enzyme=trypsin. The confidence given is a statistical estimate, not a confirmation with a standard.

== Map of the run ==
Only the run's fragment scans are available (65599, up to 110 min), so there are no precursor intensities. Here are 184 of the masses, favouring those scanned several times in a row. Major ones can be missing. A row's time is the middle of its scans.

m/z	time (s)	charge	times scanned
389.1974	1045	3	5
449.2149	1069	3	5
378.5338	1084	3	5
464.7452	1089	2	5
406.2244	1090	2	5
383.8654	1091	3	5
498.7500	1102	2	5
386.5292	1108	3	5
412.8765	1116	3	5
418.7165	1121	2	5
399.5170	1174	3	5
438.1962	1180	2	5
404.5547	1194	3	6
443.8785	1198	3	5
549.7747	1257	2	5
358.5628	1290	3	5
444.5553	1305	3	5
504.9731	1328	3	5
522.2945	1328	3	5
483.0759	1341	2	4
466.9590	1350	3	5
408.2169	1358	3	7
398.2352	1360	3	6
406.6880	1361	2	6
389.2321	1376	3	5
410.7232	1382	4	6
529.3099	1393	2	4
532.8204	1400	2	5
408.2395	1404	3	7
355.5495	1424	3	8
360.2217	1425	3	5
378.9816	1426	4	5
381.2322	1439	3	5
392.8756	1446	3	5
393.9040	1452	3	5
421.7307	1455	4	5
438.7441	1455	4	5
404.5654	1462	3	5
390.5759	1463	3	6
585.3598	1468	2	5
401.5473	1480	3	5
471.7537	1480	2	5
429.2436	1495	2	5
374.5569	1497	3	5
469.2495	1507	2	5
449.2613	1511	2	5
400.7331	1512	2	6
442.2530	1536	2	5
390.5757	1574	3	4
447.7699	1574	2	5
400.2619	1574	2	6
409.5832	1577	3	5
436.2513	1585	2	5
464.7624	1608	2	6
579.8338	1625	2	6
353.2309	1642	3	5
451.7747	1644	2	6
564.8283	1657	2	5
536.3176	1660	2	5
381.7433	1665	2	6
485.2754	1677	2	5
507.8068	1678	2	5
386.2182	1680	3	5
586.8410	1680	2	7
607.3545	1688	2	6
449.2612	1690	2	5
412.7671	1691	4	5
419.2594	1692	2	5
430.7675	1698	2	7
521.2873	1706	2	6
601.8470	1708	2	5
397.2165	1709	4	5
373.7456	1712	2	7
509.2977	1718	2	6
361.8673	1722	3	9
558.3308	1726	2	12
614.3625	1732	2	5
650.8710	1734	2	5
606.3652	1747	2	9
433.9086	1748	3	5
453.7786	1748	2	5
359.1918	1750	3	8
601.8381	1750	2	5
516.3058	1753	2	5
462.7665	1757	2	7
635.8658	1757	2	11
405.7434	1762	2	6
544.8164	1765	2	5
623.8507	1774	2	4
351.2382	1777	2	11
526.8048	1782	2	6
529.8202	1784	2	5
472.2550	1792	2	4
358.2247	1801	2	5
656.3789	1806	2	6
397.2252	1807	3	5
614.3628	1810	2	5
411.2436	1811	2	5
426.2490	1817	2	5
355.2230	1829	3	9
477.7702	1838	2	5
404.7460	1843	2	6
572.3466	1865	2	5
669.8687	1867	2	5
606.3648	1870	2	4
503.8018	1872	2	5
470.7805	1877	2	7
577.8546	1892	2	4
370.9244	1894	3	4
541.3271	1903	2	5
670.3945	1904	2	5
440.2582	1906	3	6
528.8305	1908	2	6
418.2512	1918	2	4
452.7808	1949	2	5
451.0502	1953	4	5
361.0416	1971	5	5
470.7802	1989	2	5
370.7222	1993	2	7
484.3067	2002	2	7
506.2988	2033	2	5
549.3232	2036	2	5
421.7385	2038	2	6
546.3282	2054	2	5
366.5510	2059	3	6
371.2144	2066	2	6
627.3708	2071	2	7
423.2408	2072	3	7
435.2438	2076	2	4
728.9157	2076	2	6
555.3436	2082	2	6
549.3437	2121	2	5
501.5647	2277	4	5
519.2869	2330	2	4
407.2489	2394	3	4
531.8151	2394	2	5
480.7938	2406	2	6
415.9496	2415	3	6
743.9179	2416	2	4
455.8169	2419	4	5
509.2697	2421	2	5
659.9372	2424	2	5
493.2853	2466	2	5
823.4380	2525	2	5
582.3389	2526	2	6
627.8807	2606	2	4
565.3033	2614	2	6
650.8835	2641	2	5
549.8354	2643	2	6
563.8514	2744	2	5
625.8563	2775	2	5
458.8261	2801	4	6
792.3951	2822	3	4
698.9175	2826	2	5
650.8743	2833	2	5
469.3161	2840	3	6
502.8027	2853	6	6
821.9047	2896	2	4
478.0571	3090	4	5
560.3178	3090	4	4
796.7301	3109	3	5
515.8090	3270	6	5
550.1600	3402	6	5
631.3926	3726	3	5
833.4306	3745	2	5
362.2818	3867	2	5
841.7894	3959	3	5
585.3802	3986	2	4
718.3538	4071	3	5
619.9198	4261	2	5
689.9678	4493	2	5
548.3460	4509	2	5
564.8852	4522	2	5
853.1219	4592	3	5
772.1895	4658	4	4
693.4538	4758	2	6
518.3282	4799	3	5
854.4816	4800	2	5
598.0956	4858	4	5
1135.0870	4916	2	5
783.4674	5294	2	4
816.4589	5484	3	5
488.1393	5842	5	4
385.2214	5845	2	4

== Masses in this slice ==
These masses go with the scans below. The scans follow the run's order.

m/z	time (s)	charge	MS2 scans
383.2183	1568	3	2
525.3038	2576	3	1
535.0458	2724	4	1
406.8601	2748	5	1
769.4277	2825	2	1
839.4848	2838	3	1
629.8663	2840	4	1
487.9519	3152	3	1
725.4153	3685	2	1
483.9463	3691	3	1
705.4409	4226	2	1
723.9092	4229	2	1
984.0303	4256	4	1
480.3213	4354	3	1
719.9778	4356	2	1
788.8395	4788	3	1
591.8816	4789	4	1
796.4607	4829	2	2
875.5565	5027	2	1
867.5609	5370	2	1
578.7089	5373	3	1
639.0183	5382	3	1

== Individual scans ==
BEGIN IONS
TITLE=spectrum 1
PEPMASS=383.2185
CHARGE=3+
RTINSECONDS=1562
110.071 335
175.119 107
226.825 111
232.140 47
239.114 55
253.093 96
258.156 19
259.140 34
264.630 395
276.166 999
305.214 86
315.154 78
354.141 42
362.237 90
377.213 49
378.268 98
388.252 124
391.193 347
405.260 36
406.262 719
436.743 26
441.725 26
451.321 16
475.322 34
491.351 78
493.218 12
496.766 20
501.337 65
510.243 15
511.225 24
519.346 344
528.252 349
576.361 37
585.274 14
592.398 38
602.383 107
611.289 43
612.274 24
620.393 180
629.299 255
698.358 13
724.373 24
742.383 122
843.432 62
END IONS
Suggested sequence: [+304.2071]-TLTHDTR
Conf.: high
Ion assignments: immonium H = 110.071, y1 = 175.119, internal-TH = 239.114, internal-HD = 253.093, y2-H2O = 258.156, y2-NH3 = 259.140, y4^2+ = 264.630, y2 = 276.166, tag ion = 305.214, y5^2+ = 315.154, internal-THD = 354.141, precursor-H2O^3+ = 377.213, a1 = 378.268, y3 = 391.193, b1 = 406.262, b5^2+ = 436.743, a2 = 491.351, b2-H2O = 501.337, y4-H2O = 510.243, y4-NH3 = 511.225, b2 = 519.346, y4 = 528.252, a3 = 592.398, b3-H2O = 602.383, y5-H2O = 611.289, y5-NH3 = 612.274, b3 = 620.393, y5 = 629.299, y6-H2O = 724.373, y6 = 742.383

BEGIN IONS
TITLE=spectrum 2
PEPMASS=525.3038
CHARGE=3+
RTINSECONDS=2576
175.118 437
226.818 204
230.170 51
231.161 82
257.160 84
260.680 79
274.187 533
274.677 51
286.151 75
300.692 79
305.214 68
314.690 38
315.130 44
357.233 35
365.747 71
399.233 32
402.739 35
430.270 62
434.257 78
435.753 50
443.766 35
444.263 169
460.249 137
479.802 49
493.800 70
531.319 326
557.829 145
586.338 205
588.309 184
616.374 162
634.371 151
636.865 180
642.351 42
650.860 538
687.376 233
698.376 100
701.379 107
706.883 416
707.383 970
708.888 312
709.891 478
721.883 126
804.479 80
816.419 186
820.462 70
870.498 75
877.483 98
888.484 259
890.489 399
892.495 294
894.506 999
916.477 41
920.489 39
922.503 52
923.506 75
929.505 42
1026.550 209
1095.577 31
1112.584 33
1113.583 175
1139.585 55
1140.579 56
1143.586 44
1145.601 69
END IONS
Suggested sequence: [+304.2071]-RSPIEVQGEVR
Conf.: high
Ion assignments: y1 = 175.118, b1^2+ = 231.161, y2-NH3 = 257.160, y2 = 274.187, b2^2+ = 274.677, tag ion = 305.214, b3-NH3^2+ = 314.690, internal-QGE = 315.130, b5-NH3^2+ = 435.753, b5^2+ = 444.263, y4 = 460.249, b6^2+ = 493.800, b2-NH3 = 531.319, b7^2+ = 557.829, b8^2+ = 586.338, y5 = 588.309, b9-NH3^2+ = 642.351, b9^2+ = 650.860, y6 = 687.376, y7 = 816.419, b5-NH3 = 870.498, y8 = 929.505, y9 = 1026.550, y10-H2O = 1095.577, y10 = 1113.583

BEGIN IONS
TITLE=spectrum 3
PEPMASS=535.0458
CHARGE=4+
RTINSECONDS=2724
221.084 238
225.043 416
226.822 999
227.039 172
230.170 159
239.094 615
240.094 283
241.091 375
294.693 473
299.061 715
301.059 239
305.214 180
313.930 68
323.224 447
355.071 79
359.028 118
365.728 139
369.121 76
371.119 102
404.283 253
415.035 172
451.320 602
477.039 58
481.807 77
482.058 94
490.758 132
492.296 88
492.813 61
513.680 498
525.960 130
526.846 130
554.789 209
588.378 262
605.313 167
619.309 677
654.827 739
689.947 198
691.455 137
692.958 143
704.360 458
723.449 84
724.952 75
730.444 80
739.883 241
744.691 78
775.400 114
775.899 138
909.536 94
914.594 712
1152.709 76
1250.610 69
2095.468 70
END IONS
Suggested sequence: [+304.2071]-ERGEGFQQ[+0.9840]AVAAHK[+304.2071]
Conf.: fairly high
Ion assignments: y2^2+ = 294.693, tag ion = 305.214, y4^2+ = 365.728, y1 = 451.320, b6^2+ = 490.758, b7^2+ = 554.789, y2 = 588.378, b8^2+ = 619.309, b9^2+ = 654.827, b10^2+ = 704.360, b11^2+ = 739.883, b12^2+ = 775.400, b12^2+ M+1 = 775.899

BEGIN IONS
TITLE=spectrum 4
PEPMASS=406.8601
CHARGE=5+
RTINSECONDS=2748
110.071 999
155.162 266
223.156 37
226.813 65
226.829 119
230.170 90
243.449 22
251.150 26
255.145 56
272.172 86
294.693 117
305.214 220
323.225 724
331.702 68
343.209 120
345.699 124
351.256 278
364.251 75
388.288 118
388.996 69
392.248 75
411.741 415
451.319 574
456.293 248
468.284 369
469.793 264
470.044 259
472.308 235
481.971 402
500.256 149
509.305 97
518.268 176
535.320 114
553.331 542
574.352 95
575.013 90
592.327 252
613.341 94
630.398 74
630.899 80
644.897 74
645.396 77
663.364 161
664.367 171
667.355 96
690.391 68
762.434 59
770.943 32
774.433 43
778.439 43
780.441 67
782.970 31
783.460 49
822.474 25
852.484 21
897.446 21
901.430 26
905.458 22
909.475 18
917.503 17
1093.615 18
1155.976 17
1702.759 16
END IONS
Suggested sequence: no reliable match

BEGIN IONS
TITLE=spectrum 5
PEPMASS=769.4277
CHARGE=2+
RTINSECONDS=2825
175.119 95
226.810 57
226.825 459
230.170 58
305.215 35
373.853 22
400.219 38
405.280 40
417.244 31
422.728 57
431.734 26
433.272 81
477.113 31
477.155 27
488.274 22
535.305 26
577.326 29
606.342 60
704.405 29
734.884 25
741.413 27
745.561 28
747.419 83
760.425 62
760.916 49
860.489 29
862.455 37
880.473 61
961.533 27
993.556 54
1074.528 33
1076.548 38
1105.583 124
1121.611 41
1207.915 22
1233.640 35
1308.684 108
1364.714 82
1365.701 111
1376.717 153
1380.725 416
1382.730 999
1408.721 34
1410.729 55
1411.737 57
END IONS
Suggested sequence: [+304.2071]-QGSTTTLQLER
Conf.: fairly high
Ion assignments: y1 = 175.119, tag ion = 305.215, y3-NH3 = 400.219, a1 = 405.280, y3 = 417.244, b1 = 433.272, b3 = 577.326, precursor-H2O^2+ = 760.425, precursor-NH3^2+ = 760.916, y7 = 860.489, b6-H2O = 862.455, b6 = 880.473, y8 = 961.533, b7 = 993.556, y10 = 1105.583, b8 = 1121.611

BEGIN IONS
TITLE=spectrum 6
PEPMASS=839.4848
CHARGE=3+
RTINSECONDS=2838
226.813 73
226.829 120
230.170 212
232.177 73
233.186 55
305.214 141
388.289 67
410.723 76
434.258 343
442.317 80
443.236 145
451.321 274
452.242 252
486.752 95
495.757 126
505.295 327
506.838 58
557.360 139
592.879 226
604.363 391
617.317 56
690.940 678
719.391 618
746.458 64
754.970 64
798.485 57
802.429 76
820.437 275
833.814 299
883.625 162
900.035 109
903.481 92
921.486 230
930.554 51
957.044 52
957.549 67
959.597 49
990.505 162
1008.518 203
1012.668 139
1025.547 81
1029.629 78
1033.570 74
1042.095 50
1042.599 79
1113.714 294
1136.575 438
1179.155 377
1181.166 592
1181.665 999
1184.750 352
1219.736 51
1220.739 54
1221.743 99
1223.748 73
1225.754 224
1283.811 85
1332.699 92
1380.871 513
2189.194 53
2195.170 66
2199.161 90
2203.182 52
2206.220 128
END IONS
Suggested sequence: [+304.2071]-EAVDTTSQPVATEK[+304.2071]K[+304.2071]
Conf.: high
Ion assignments: tag ion = 305.214, b1 = 434.258, y2^2+ = 442.317, y1 = 451.321, b2 = 505.295, y3^2+ = 506.838, y4^2+ = 557.360, y5^2+ = 592.879, b3 = 604.363, y7^2+ = 690.940, b4 = 719.391, y8-NH3^2+ = 746.458, y8^2+ = 754.970, y9^2+ = 798.485, b5-H2O = 802.429, b5 = 820.437, precursor-NH3^3+ = 833.814, y2 = 883.625, b6-H2O = 903.481, b6 = 921.486, internal-PVATEK[+304.2071] = 930.554, y12^2+ = 957.044, y12^2+ M+1 = 957.549, b7-H2O = 990.505, b7 = 1008.518, y3 = 1012.668, b14^2+ = 1033.570, y14^2+ = 1042.095, y14^2+ M+1 = 1042.599, y4 = 1113.714, b8 = 1136.575, y5 = 1184.750, y6 = 1283.811, b10 = 1332.699, y7 = 1380.871

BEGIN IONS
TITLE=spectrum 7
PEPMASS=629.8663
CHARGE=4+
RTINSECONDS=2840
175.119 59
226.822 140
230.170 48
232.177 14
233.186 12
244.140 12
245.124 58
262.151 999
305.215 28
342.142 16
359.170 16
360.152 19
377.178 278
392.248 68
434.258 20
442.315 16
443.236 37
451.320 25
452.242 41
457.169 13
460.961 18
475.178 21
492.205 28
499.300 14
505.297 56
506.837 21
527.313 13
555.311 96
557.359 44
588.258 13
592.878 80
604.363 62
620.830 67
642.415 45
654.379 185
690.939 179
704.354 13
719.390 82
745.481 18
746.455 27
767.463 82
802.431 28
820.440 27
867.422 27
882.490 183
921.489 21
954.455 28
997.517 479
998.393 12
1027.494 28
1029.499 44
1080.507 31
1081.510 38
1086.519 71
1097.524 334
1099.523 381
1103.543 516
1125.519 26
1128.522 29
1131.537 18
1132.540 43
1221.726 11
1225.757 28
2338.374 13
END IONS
Same neutral mass as scan 6, in a different charge state and at about the same time. Recurring here: scan 6's b5, b6, y1, y2^2+, y3^2+, y4^2+, y5^2+ and y7^2+.
Suggested sequence: [+304.2071]-EAVDTTSQPVATEK[+304.2071]K[+304.2071]
Conf.: fairly high
Ion assignments: tag ion = 305.215, b1 = 434.258, y2^2+ = 442.315, y1 = 451.320, y7^3+ = 460.961, b2 = 505.297, y3^2+ = 506.837, y4^2+ = 557.359, y5^2+ = 592.878, b3 = 604.363, y6^2+ = 642.415, y7^2+ = 690.939, b4 = 719.390, y8-NH3^2+ = 746.455, b5-H2O = 802.431, b5 = 820.440, b6 = 921.489
Further peaks fit a co-eluting peptide: [+304.2071]-SYVLDDSR/2 at m/z 629.83, with y1 = 175.119, y2 = 262.151, y3 = 377.178, y4 = 492.205, b2 = 555.311, b3 = 654.379, y6 = 704.354, b4 = 767.463, y7 = 867.422, b5 = 882.490, b6 = 997.517

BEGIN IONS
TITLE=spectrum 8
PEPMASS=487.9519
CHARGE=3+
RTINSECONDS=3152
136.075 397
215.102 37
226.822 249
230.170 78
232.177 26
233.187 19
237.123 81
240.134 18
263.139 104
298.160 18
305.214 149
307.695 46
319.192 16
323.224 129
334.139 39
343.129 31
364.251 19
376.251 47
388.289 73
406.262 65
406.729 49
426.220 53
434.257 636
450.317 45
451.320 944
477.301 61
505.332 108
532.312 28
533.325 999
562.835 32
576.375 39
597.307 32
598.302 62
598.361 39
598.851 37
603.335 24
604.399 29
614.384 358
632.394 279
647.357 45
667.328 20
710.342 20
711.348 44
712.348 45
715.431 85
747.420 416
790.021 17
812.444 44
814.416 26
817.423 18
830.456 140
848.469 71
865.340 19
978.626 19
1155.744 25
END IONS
Suggested sequence: [+304.2071]-EVVDTYK[+304.2071]
Conf.: high
Ion assignments: immonium Y = 136.075, internal-VD = 215.102, tag ion = 305.214, y2^2+ = 307.695, a1 = 406.262, y4-H2O^2+ = 406.729, b1 = 434.257, y1 = 451.320, a2 = 505.332, b2 = 533.325, a3 = 604.399, y2 = 614.384, b3 = 632.394, y3 = 715.431, b4 = 747.420, y4-H2O = 812.444, y4 = 830.456, b5 = 848.469

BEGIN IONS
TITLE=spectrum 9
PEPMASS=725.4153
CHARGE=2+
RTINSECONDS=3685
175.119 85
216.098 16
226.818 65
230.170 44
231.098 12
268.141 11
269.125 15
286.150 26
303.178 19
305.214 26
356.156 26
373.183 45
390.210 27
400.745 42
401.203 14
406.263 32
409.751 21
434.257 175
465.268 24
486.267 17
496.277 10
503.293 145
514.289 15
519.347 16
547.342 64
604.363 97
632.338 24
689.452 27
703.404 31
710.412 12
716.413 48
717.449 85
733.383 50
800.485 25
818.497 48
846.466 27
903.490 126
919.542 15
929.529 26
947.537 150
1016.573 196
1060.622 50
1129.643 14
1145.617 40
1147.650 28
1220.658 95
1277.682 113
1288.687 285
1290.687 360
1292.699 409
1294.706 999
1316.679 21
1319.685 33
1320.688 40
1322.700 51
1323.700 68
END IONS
Suggested sequence: [+304.2071]-EIGITELSQR
Conf.: high
Ion assignments: y1 = 175.119, y2-NH3 = 286.150, y2 = 303.178, tag ion = 305.214, y3-NH3 = 373.183, y3 = 390.210, internal-GITE = 401.203, a1 = 406.263, b1 = 434.257, y4-NH3 = 486.267, y4 = 503.293, a2 = 519.347, b2 = 547.342, b3 = 604.363, y5 = 632.338, a4 = 689.452, precursor-H2O^2+ = 716.413, b4 = 717.449, y6 = 733.383, b5-H2O = 800.485, b5 = 818.497, y7 = 846.466, y8 = 903.490, a6 = 919.542, b6-H2O = 929.529, b6 = 947.537, y9 = 1016.573, b7 = 1060.622, b8-H2O = 1129.643, b8 = 1147.650

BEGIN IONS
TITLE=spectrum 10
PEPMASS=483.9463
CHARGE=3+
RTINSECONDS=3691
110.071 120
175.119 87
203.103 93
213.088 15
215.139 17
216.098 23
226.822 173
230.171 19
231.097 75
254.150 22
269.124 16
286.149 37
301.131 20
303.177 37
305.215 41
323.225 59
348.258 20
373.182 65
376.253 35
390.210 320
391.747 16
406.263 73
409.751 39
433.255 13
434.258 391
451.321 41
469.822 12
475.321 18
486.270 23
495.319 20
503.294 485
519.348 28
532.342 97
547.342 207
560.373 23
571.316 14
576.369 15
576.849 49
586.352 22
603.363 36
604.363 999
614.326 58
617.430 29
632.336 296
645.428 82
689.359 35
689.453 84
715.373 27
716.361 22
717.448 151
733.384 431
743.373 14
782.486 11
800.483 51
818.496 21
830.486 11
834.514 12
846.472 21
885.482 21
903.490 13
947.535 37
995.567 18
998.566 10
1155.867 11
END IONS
Same neutral mass as scan 9, at another charge and at about the same time. The peaks in common include scan 9's y1, y2, y3, y4, y5, y6, y7 and y8.
Suggested sequence: [+304.2071]-EIGITELSQR
Conf.: high
Ion assignments: y1 = 175.119, internal-TE-CO = 203.103, internal-TE-H2O = 213.088, internal-IT = 215.139, internal-SQ = 216.098, internal-TE = 231.097, y2-NH3 = 286.149, y2 = 303.177, tag ion = 305.215, y3-NH3 = 373.182, y3 = 390.210, a1 = 406.263, b1 = 434.258, y4-NH3 = 486.270, y4 = 503.294, a2 = 519.348, b2 = 547.342, a3 = 576.369, b3-H2O = 586.352, b3 = 604.363, y5-H2O = 614.326, y5 = 632.336, a4 = 689.453, y6-H2O = 715.373, y6-NH3 = 716.361, b4 = 717.448, y6 = 733.384, b5-H2O = 800.483, b5 = 818.496, y7 = 846.472, y8-H2O = 885.482, y8 = 903.490, b6 = 947.535, y9-H2O = 998.566

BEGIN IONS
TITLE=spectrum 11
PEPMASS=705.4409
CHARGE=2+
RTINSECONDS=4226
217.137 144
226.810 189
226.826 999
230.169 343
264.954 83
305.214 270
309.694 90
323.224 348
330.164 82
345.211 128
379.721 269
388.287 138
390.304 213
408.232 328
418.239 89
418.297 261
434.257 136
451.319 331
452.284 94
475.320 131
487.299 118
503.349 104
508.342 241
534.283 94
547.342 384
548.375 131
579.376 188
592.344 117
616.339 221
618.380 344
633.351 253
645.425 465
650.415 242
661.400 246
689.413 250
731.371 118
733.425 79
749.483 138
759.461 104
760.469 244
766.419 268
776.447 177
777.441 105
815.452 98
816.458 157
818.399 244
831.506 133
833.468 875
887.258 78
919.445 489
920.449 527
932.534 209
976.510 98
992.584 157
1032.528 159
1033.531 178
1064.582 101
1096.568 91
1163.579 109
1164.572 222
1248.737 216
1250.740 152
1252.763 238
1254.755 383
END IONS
Suggested sequence: [+304.2071]-IGWVAAGK[+304.2071]
Conf.: high
Ion assignments: tag ion = 305.214, a1 = 390.304, b1 = 418.297, y1 = 451.319, b2 = 475.320, y2 = 508.342, y3 = 579.376, y4 = 650.415, b3 = 661.400, y5 = 749.483, b4 = 760.469, b5 = 831.506, y7 = 992.584

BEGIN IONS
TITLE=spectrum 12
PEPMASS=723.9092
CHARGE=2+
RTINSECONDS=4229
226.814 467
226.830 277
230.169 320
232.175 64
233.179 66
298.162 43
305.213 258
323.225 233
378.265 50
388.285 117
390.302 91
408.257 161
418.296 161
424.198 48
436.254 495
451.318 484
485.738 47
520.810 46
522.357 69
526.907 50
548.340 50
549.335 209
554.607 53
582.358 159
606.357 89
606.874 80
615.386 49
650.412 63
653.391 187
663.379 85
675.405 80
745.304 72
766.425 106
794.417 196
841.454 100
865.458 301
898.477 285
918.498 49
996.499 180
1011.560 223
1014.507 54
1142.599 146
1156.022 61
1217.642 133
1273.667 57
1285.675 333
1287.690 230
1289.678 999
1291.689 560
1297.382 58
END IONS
Suggested sequence: [+304.2071]-MLGGMAMK[+304.2071]
Conf.: high
Ion assignments: tag ion = 305.213, a1 = 408.257, b1 = 436.254, y1 = 451.318, b2 = 549.335, y2 = 582.358, b3 = 606.357, y3 = 653.391, b4 = 663.379, y4-H2O = 766.425, b5 = 794.417, y5 = 841.454, b6 = 865.458, y6 = 898.477, b7 = 996.499, y7 = 1011.560

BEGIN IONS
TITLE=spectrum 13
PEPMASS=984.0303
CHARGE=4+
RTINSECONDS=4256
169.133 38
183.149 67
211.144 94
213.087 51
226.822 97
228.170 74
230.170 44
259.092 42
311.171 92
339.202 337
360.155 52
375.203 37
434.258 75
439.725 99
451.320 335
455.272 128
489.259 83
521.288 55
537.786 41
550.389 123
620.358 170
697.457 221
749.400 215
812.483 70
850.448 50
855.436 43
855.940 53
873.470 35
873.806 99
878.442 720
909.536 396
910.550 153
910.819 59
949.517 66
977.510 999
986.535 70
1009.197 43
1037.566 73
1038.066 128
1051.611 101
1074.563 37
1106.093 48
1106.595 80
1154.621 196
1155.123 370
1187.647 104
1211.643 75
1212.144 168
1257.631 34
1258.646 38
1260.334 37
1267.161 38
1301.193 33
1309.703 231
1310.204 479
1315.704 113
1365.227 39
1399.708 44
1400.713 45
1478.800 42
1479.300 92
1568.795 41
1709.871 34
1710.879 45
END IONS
Suggested sequence: [+304.2071]-ESVEEVPLQPVNPHSANRPPVVSDAAPDFVK[+304.2071]
Conf.: high
Ion assignments: internal-PL-CO = 183.149, internal-PL = 211.144, internal-PD = 213.087, internal-EE = 259.092, internal-PVN = 311.171, internal-PLQ = 339.202, internal-PDF = 360.155, b1 = 434.258, y1 = 451.320, y5^2+ = 455.272, b2 = 521.288, y2 = 550.389, b3 = 620.358, y3 = 697.457, b4 = 749.400, y4 = 812.483, a5 = 850.448, y22^3+ = 873.470, y22^3+ M+1 = 873.806, b5 = 878.442, y5 = 909.536, y15-H2O^2+ = 949.517, b6 = 977.510, y17^2+ = 1037.566, y17^2+ M+1 = 1038.066, y7 = 1051.611, b7 = 1074.563, y18^2+ = 1106.093, y18^2+ M+1 = 1106.595, y19^2+ = 1154.621, y19^2+ M+1 = 1155.123, b8 = 1187.647, y20^2+ = 1211.643, y20^2+ M+1 = 1212.144, y22-NH3^2+ = 1301.193, y22^2+ = 1309.703, y22^2+ M+1 = 1310.204, b9 = 1315.704, y23-NH3^2+ = 1365.227, y25^2+ = 1478.800, y25^2+ M+1 = 1479.300

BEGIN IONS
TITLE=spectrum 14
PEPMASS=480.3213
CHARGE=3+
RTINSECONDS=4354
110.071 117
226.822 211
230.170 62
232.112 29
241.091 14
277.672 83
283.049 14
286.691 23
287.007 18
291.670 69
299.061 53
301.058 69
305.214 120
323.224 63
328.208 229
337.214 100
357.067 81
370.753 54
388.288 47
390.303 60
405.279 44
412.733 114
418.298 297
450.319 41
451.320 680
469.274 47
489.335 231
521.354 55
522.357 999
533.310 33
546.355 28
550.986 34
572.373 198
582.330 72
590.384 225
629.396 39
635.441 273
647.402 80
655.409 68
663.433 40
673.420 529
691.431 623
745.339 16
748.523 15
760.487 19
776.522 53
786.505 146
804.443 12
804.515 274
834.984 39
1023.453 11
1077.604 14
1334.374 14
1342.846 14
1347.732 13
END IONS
Suggested sequence: [+304.2071]-IATTLIAK[+304.2071]
Conf.: high
Ion assignments: tag ion = 305.214, a1 = 390.303, b1 = 418.298, y1 = 451.320, b2 = 489.335, y2 = 522.357, b3-H2O = 572.373, b3 = 590.384, y3 = 635.441, a4 = 663.433, b4-H2O = 673.420, b4 = 691.431, y4 = 748.523, a5 = 776.522, b5-H2O = 786.505, b5 = 804.515

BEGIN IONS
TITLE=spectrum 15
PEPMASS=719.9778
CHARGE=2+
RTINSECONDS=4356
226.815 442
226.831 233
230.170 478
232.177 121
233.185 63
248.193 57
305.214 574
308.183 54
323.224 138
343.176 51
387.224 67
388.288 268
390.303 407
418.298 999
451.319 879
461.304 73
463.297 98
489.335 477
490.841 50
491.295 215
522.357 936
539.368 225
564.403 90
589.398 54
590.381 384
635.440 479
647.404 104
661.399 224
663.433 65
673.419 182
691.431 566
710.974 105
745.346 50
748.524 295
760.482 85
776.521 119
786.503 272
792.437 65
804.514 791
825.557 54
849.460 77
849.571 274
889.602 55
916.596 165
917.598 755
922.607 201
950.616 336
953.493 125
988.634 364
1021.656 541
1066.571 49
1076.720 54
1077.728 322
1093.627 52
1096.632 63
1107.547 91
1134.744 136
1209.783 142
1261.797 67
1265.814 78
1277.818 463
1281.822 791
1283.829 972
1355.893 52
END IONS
The same neutral mass as scan 14, at another charge and at about the same time. Shared peaks include scan 14's b2, b3, b4, b5, y1, y2, y3 and y4.
Suggested sequence: [+304.2071]-IATTLIAK[+304.2071]
Conf.: high
Ion assignments: tag ion = 305.214, internal-ATTL = 387.224, a1 = 390.303, b1 = 418.298, y1 = 451.319, b2 = 489.335, y2 = 522.357, b3 = 590.381, y3 = 635.440, a4 = 663.433, b4-H2O = 673.419, b4 = 691.431, precursor-H2O^2+ = 710.974, y4 = 748.524, a5 = 776.521, b5-H2O = 786.503, b5 = 804.514, y5 = 849.571, a6 = 889.602, b6 = 917.598, y6 = 950.616, b7 = 988.634, y7 = 1021.656

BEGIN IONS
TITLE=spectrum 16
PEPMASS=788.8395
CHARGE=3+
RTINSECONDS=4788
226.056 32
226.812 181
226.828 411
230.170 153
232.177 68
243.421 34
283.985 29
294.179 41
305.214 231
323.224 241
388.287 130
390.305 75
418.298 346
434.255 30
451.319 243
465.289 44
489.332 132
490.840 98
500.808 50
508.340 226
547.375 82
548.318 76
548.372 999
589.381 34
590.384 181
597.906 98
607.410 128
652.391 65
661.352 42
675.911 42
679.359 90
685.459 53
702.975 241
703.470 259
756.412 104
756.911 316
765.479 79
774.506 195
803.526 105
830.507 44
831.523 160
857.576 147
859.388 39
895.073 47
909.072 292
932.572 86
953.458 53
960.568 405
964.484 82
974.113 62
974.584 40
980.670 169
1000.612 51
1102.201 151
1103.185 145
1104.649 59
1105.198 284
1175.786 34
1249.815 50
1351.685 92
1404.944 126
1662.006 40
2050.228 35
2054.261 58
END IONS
Suggested sequence: [+304.2071]-IATLAGEPLTLK[+304.2071]PK[+304.2071]
Conf.: high
Ion assignments: tag ion = 305.214, a1 = 390.305, b1 = 418.298, y1 = 451.319, b2 = 489.332, y3^2+ = 490.840, y4^2+ = 547.375, y2 = 548.372, b3 = 590.384, y5^2+ = 597.906, b4-H2O = 685.459, y7^2+ = 702.975, b4 = 703.470, b5 = 774.506, a6 = 803.526, b6 = 831.523, internal-PLTLK[+304.2071] = 857.576, b12^2+ = 909.072, a7 = 932.572, b7 = 960.568, y13^2+ = 974.113, y3 = 980.670, y7 = 1404.944

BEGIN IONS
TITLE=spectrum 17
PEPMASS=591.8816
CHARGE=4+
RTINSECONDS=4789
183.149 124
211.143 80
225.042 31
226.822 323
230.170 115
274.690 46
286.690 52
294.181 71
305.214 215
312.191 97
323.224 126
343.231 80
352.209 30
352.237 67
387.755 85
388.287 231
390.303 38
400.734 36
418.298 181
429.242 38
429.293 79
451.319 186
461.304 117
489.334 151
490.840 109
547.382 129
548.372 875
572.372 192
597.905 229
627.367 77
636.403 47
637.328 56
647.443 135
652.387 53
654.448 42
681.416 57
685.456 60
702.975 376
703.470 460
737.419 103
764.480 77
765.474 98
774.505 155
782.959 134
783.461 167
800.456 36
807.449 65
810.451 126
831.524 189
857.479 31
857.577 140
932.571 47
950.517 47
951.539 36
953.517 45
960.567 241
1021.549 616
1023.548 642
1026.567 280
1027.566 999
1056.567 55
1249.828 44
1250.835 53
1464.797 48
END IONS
Same neutral mass as scan 16, at another charge and at about the same time. Shared peaks include that scan's b6, b7, y1, y2, y3^2+, y4^2+, y5^2+ and y7^2+.
Suggested sequence: [+304.2071]-IATLAGEPLTLK[+304.2071]PK[+304.2071]
Conf.: high
Ion assignments: y2^2+ = 274.690, internal-PLT-H2O = 294.181, tag ion = 305.214, internal-PLT = 312.191, a1 = 390.303, b1 = 418.298, y1 = 451.319, b2 = 489.334, y3^2+ = 490.840, y4^2+ = 547.382, y2 = 548.372, b3-H2O = 572.372, y5^2+ = 597.905, internal-TLK[+304.2071] = 647.443, y6^2+ = 654.448, b4-H2O = 685.456, y7^2+ = 702.975, b4 = 703.470, b5 = 774.505, b6 = 831.524, internal-PLTLK[+304.2071] = 857.577, a7 = 932.571, b7 = 960.567

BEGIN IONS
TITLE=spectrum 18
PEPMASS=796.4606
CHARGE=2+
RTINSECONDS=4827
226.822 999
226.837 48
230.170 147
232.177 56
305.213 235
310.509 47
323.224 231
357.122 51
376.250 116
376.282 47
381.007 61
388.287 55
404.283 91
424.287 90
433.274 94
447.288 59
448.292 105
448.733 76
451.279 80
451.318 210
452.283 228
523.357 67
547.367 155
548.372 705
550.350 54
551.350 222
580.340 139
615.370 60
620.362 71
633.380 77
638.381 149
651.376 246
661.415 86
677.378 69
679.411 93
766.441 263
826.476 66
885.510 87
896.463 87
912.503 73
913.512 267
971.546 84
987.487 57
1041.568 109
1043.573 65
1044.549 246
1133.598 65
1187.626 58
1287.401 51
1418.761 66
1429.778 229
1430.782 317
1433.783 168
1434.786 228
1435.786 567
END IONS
Suggested sequence: [+304.2071]-FVSQFMPK[+304.2071]
Conf.: high
Ion assignments: tag ion = 305.213, a1 = 424.287, y1 = 451.318, b1 = 452.283, a2 = 523.357, y2 = 548.372, b2 = 551.350, b3 = 638.381, y3 = 679.411, b4 = 766.441, y4 = 826.476, a5 = 885.510, b5 = 913.512, y6 = 1041.568, b6 = 1044.549

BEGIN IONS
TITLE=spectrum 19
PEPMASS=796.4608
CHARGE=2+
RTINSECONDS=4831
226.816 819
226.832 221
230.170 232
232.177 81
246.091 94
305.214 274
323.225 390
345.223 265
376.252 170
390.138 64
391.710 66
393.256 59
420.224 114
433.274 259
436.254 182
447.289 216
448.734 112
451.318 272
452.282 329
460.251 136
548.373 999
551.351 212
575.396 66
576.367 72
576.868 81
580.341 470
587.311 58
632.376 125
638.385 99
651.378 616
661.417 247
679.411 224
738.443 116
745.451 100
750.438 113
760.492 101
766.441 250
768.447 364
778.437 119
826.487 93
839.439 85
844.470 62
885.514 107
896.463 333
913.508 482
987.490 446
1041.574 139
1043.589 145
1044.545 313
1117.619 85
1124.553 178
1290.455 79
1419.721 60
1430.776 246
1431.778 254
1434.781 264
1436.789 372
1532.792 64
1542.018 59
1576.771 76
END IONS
The same precursor as scan 18 and at about the same time. Shared peaks include that scan's b4, b5, b6, y1, y2, y3, y4 and y6.
Suggested sequence: [+304.2071]-FVSQFMPK[+304.2071]
Conf.: high
Ion assignments: tag ion = 305.214, y1 = 451.318, b1 = 452.282, y2 = 548.373, b2 = 551.351, b3 = 638.385, y3 = 679.411, a4 = 738.443, b4 = 766.441, y4 = 826.487, a5 = 885.514, b5 = 913.508, y6 = 1041.574, b6 = 1044.545

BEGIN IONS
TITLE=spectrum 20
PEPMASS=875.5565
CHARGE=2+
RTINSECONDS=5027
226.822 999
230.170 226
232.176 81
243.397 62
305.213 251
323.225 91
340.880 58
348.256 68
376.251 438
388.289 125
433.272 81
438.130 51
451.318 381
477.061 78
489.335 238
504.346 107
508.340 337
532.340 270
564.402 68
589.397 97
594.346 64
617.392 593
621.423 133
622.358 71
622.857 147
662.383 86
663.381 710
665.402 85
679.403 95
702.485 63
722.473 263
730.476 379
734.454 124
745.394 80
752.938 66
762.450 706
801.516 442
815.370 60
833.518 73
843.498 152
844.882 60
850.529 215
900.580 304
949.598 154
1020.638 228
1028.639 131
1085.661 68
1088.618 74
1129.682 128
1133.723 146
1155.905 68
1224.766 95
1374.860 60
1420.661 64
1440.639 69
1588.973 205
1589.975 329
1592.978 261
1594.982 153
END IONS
Suggested sequence: [+304.2071]-ALQIAVQTLGK[+304.2071]
Conf.: high
Ion assignments: tag ion = 305.213, a1 = 348.256, b1 = 376.251, y1 = 451.318, b2 = 489.335, y2 = 508.340, a3 = 589.397, b3 = 617.392, y3 = 621.423, a4 = 702.485, y4 = 722.473, b4 = 730.476, b5 = 801.516, y5 = 850.529, b6 = 900.580, y6 = 949.598, y7 = 1020.638, b7 = 1028.639, b8 = 1129.682, y8 = 1133.723, b9-H2O = 1224.766, y10 = 1374.860

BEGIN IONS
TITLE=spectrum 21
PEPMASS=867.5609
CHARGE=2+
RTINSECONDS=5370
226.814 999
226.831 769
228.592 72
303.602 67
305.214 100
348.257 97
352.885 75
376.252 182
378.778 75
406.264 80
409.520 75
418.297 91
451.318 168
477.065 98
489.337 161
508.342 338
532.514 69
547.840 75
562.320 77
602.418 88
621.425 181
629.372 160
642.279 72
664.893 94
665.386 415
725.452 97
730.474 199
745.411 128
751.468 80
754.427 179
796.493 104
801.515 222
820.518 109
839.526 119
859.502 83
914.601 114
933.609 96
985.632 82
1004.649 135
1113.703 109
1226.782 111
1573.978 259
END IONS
Suggested sequence: [+304.2071]-AILQAIAQIGK[+304.2071]
Conf.: high
Ion assignments: tag ion = 305.214, a1 = 348.257, b1 = 376.252, y1 = 451.318, b2 = 489.337, y2 = 508.342, b3 = 602.418, y3 = 621.425, b4 = 730.474, b5 = 801.515, y5 = 820.518, b6 = 914.601, y6 = 933.609, b7 = 985.632, y7 = 1004.649, b8 = 1113.703, b9 = 1226.782

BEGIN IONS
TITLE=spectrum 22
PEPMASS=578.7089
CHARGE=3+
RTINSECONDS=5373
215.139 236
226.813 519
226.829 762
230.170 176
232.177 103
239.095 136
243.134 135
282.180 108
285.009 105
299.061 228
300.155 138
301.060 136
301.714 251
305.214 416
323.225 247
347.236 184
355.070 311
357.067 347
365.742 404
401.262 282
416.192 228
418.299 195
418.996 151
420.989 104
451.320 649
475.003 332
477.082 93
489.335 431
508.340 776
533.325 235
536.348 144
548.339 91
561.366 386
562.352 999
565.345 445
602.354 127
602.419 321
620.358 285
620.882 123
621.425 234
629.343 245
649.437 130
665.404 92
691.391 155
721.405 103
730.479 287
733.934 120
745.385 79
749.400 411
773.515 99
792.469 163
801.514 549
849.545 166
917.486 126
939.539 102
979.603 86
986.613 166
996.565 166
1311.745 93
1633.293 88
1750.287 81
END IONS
The same neutral mass as scan 21, in a different charge state and at about the same time. The peaks in common include that scan's b2, b3, b4, b5, y1, y2 and y3.
Suggested sequence: [+304.2071]-AILQAIAQIGK[+304.2071]
Conf.: high
Ion assignments: tag ion = 305.214, y1 = 451.320, b2 = 489.335, y2 = 508.340, b3 = 602.419, y3 = 621.425, b4 = 730.479, a5 = 773.515, b5 = 801.514

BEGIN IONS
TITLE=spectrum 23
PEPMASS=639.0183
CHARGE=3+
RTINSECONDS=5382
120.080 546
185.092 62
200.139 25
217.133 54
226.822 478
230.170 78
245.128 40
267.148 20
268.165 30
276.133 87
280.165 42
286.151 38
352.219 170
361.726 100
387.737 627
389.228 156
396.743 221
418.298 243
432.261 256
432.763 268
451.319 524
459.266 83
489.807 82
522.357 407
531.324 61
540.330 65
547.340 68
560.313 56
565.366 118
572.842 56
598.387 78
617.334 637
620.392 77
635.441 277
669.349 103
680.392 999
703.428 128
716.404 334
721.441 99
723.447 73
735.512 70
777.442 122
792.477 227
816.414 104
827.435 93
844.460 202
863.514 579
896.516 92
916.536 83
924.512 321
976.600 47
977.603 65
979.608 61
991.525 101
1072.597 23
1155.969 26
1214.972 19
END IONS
Suggested sequence: [+304.2071]-LFDPFFQVGTGVQR
Conf.: high
Ion assignments: immonium F = 120.080, y2-NH3 = 286.151, b1 = 418.298, y4 = 459.266, y5 = 560.313, b2 = 565.366, y6 = 617.334, b3 = 680.392, y7 = 716.404, b4 = 777.442, y8-NH3 = 827.435, y8 = 844.460, a5 = 896.516, b5 = 924.512, y9 = 991.525
Further peaks fit a co-eluting peptide: [+304.2071]-TTLTAAITTVLAK[+304.2071]/3 at m/z 638.07, with y1 = 451.319, y2 = 522.357, b3 = 620.392, y3 = 635.441, b4 = 721.441, b5 = 792.477, b6 = 863.514, b7 = 976.600

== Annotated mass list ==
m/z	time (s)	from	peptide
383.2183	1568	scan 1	[+304.2071]-TLTHDTR
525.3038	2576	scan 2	[+304.2071]-RSPIEVQGEVR
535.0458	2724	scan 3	[+304.2071]-ERGEGFQQ[+0.9840]AVAAHK[+304.2071]
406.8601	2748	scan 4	unknown
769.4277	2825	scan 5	[+304.2071]-QGSTTTLQLER
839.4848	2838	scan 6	[+304.2071]-EAVDTTSQPVATEK[+304.2071]K[+304.2071]
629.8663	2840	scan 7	[+304.2071]-EAVDTTSQPVATEK[+304.2071]K[+304.2071]
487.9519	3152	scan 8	[+304.2071]-EVVDTYK[+304.2071]
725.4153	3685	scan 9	[+304.2071]-EIGITELSQR
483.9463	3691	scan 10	[+304.2071]-EIGITELSQR
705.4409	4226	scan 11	[+304.2071]-IGWVAAGK[+304.2071]
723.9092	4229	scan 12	[+304.2071]-MLGGMAMK[+304.2071]
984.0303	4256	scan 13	[+304.2071]-ESVEEVPLQPVNPHSANRPPVVSDAAPDFVK[+304.2071]
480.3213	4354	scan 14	[+304.2071]-IATTLIAK[+304.2071]
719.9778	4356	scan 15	[+304.2071]-IATTLIAK[+304.2071]
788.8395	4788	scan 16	[+304.2071]-IATLAGEPLTLK[+304.2071]PK[+304.2071]
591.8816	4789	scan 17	[+304.2071]-IATLAGEPLTLK[+304.2071]PK[+304.2071]
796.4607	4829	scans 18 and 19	[+304.2071]-FVSQFMPK[+304.2071]
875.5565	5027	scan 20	[+304.2071]-ALQIAVQTLGK[+304.2071]
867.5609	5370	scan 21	[+304.2071]-AILQAIAQIGK[+304.2071]
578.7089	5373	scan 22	[+304.2071]-AILQAIAQIGK[+304.2071]
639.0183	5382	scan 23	[+304.2071]-LFDPFFQVGTGVQR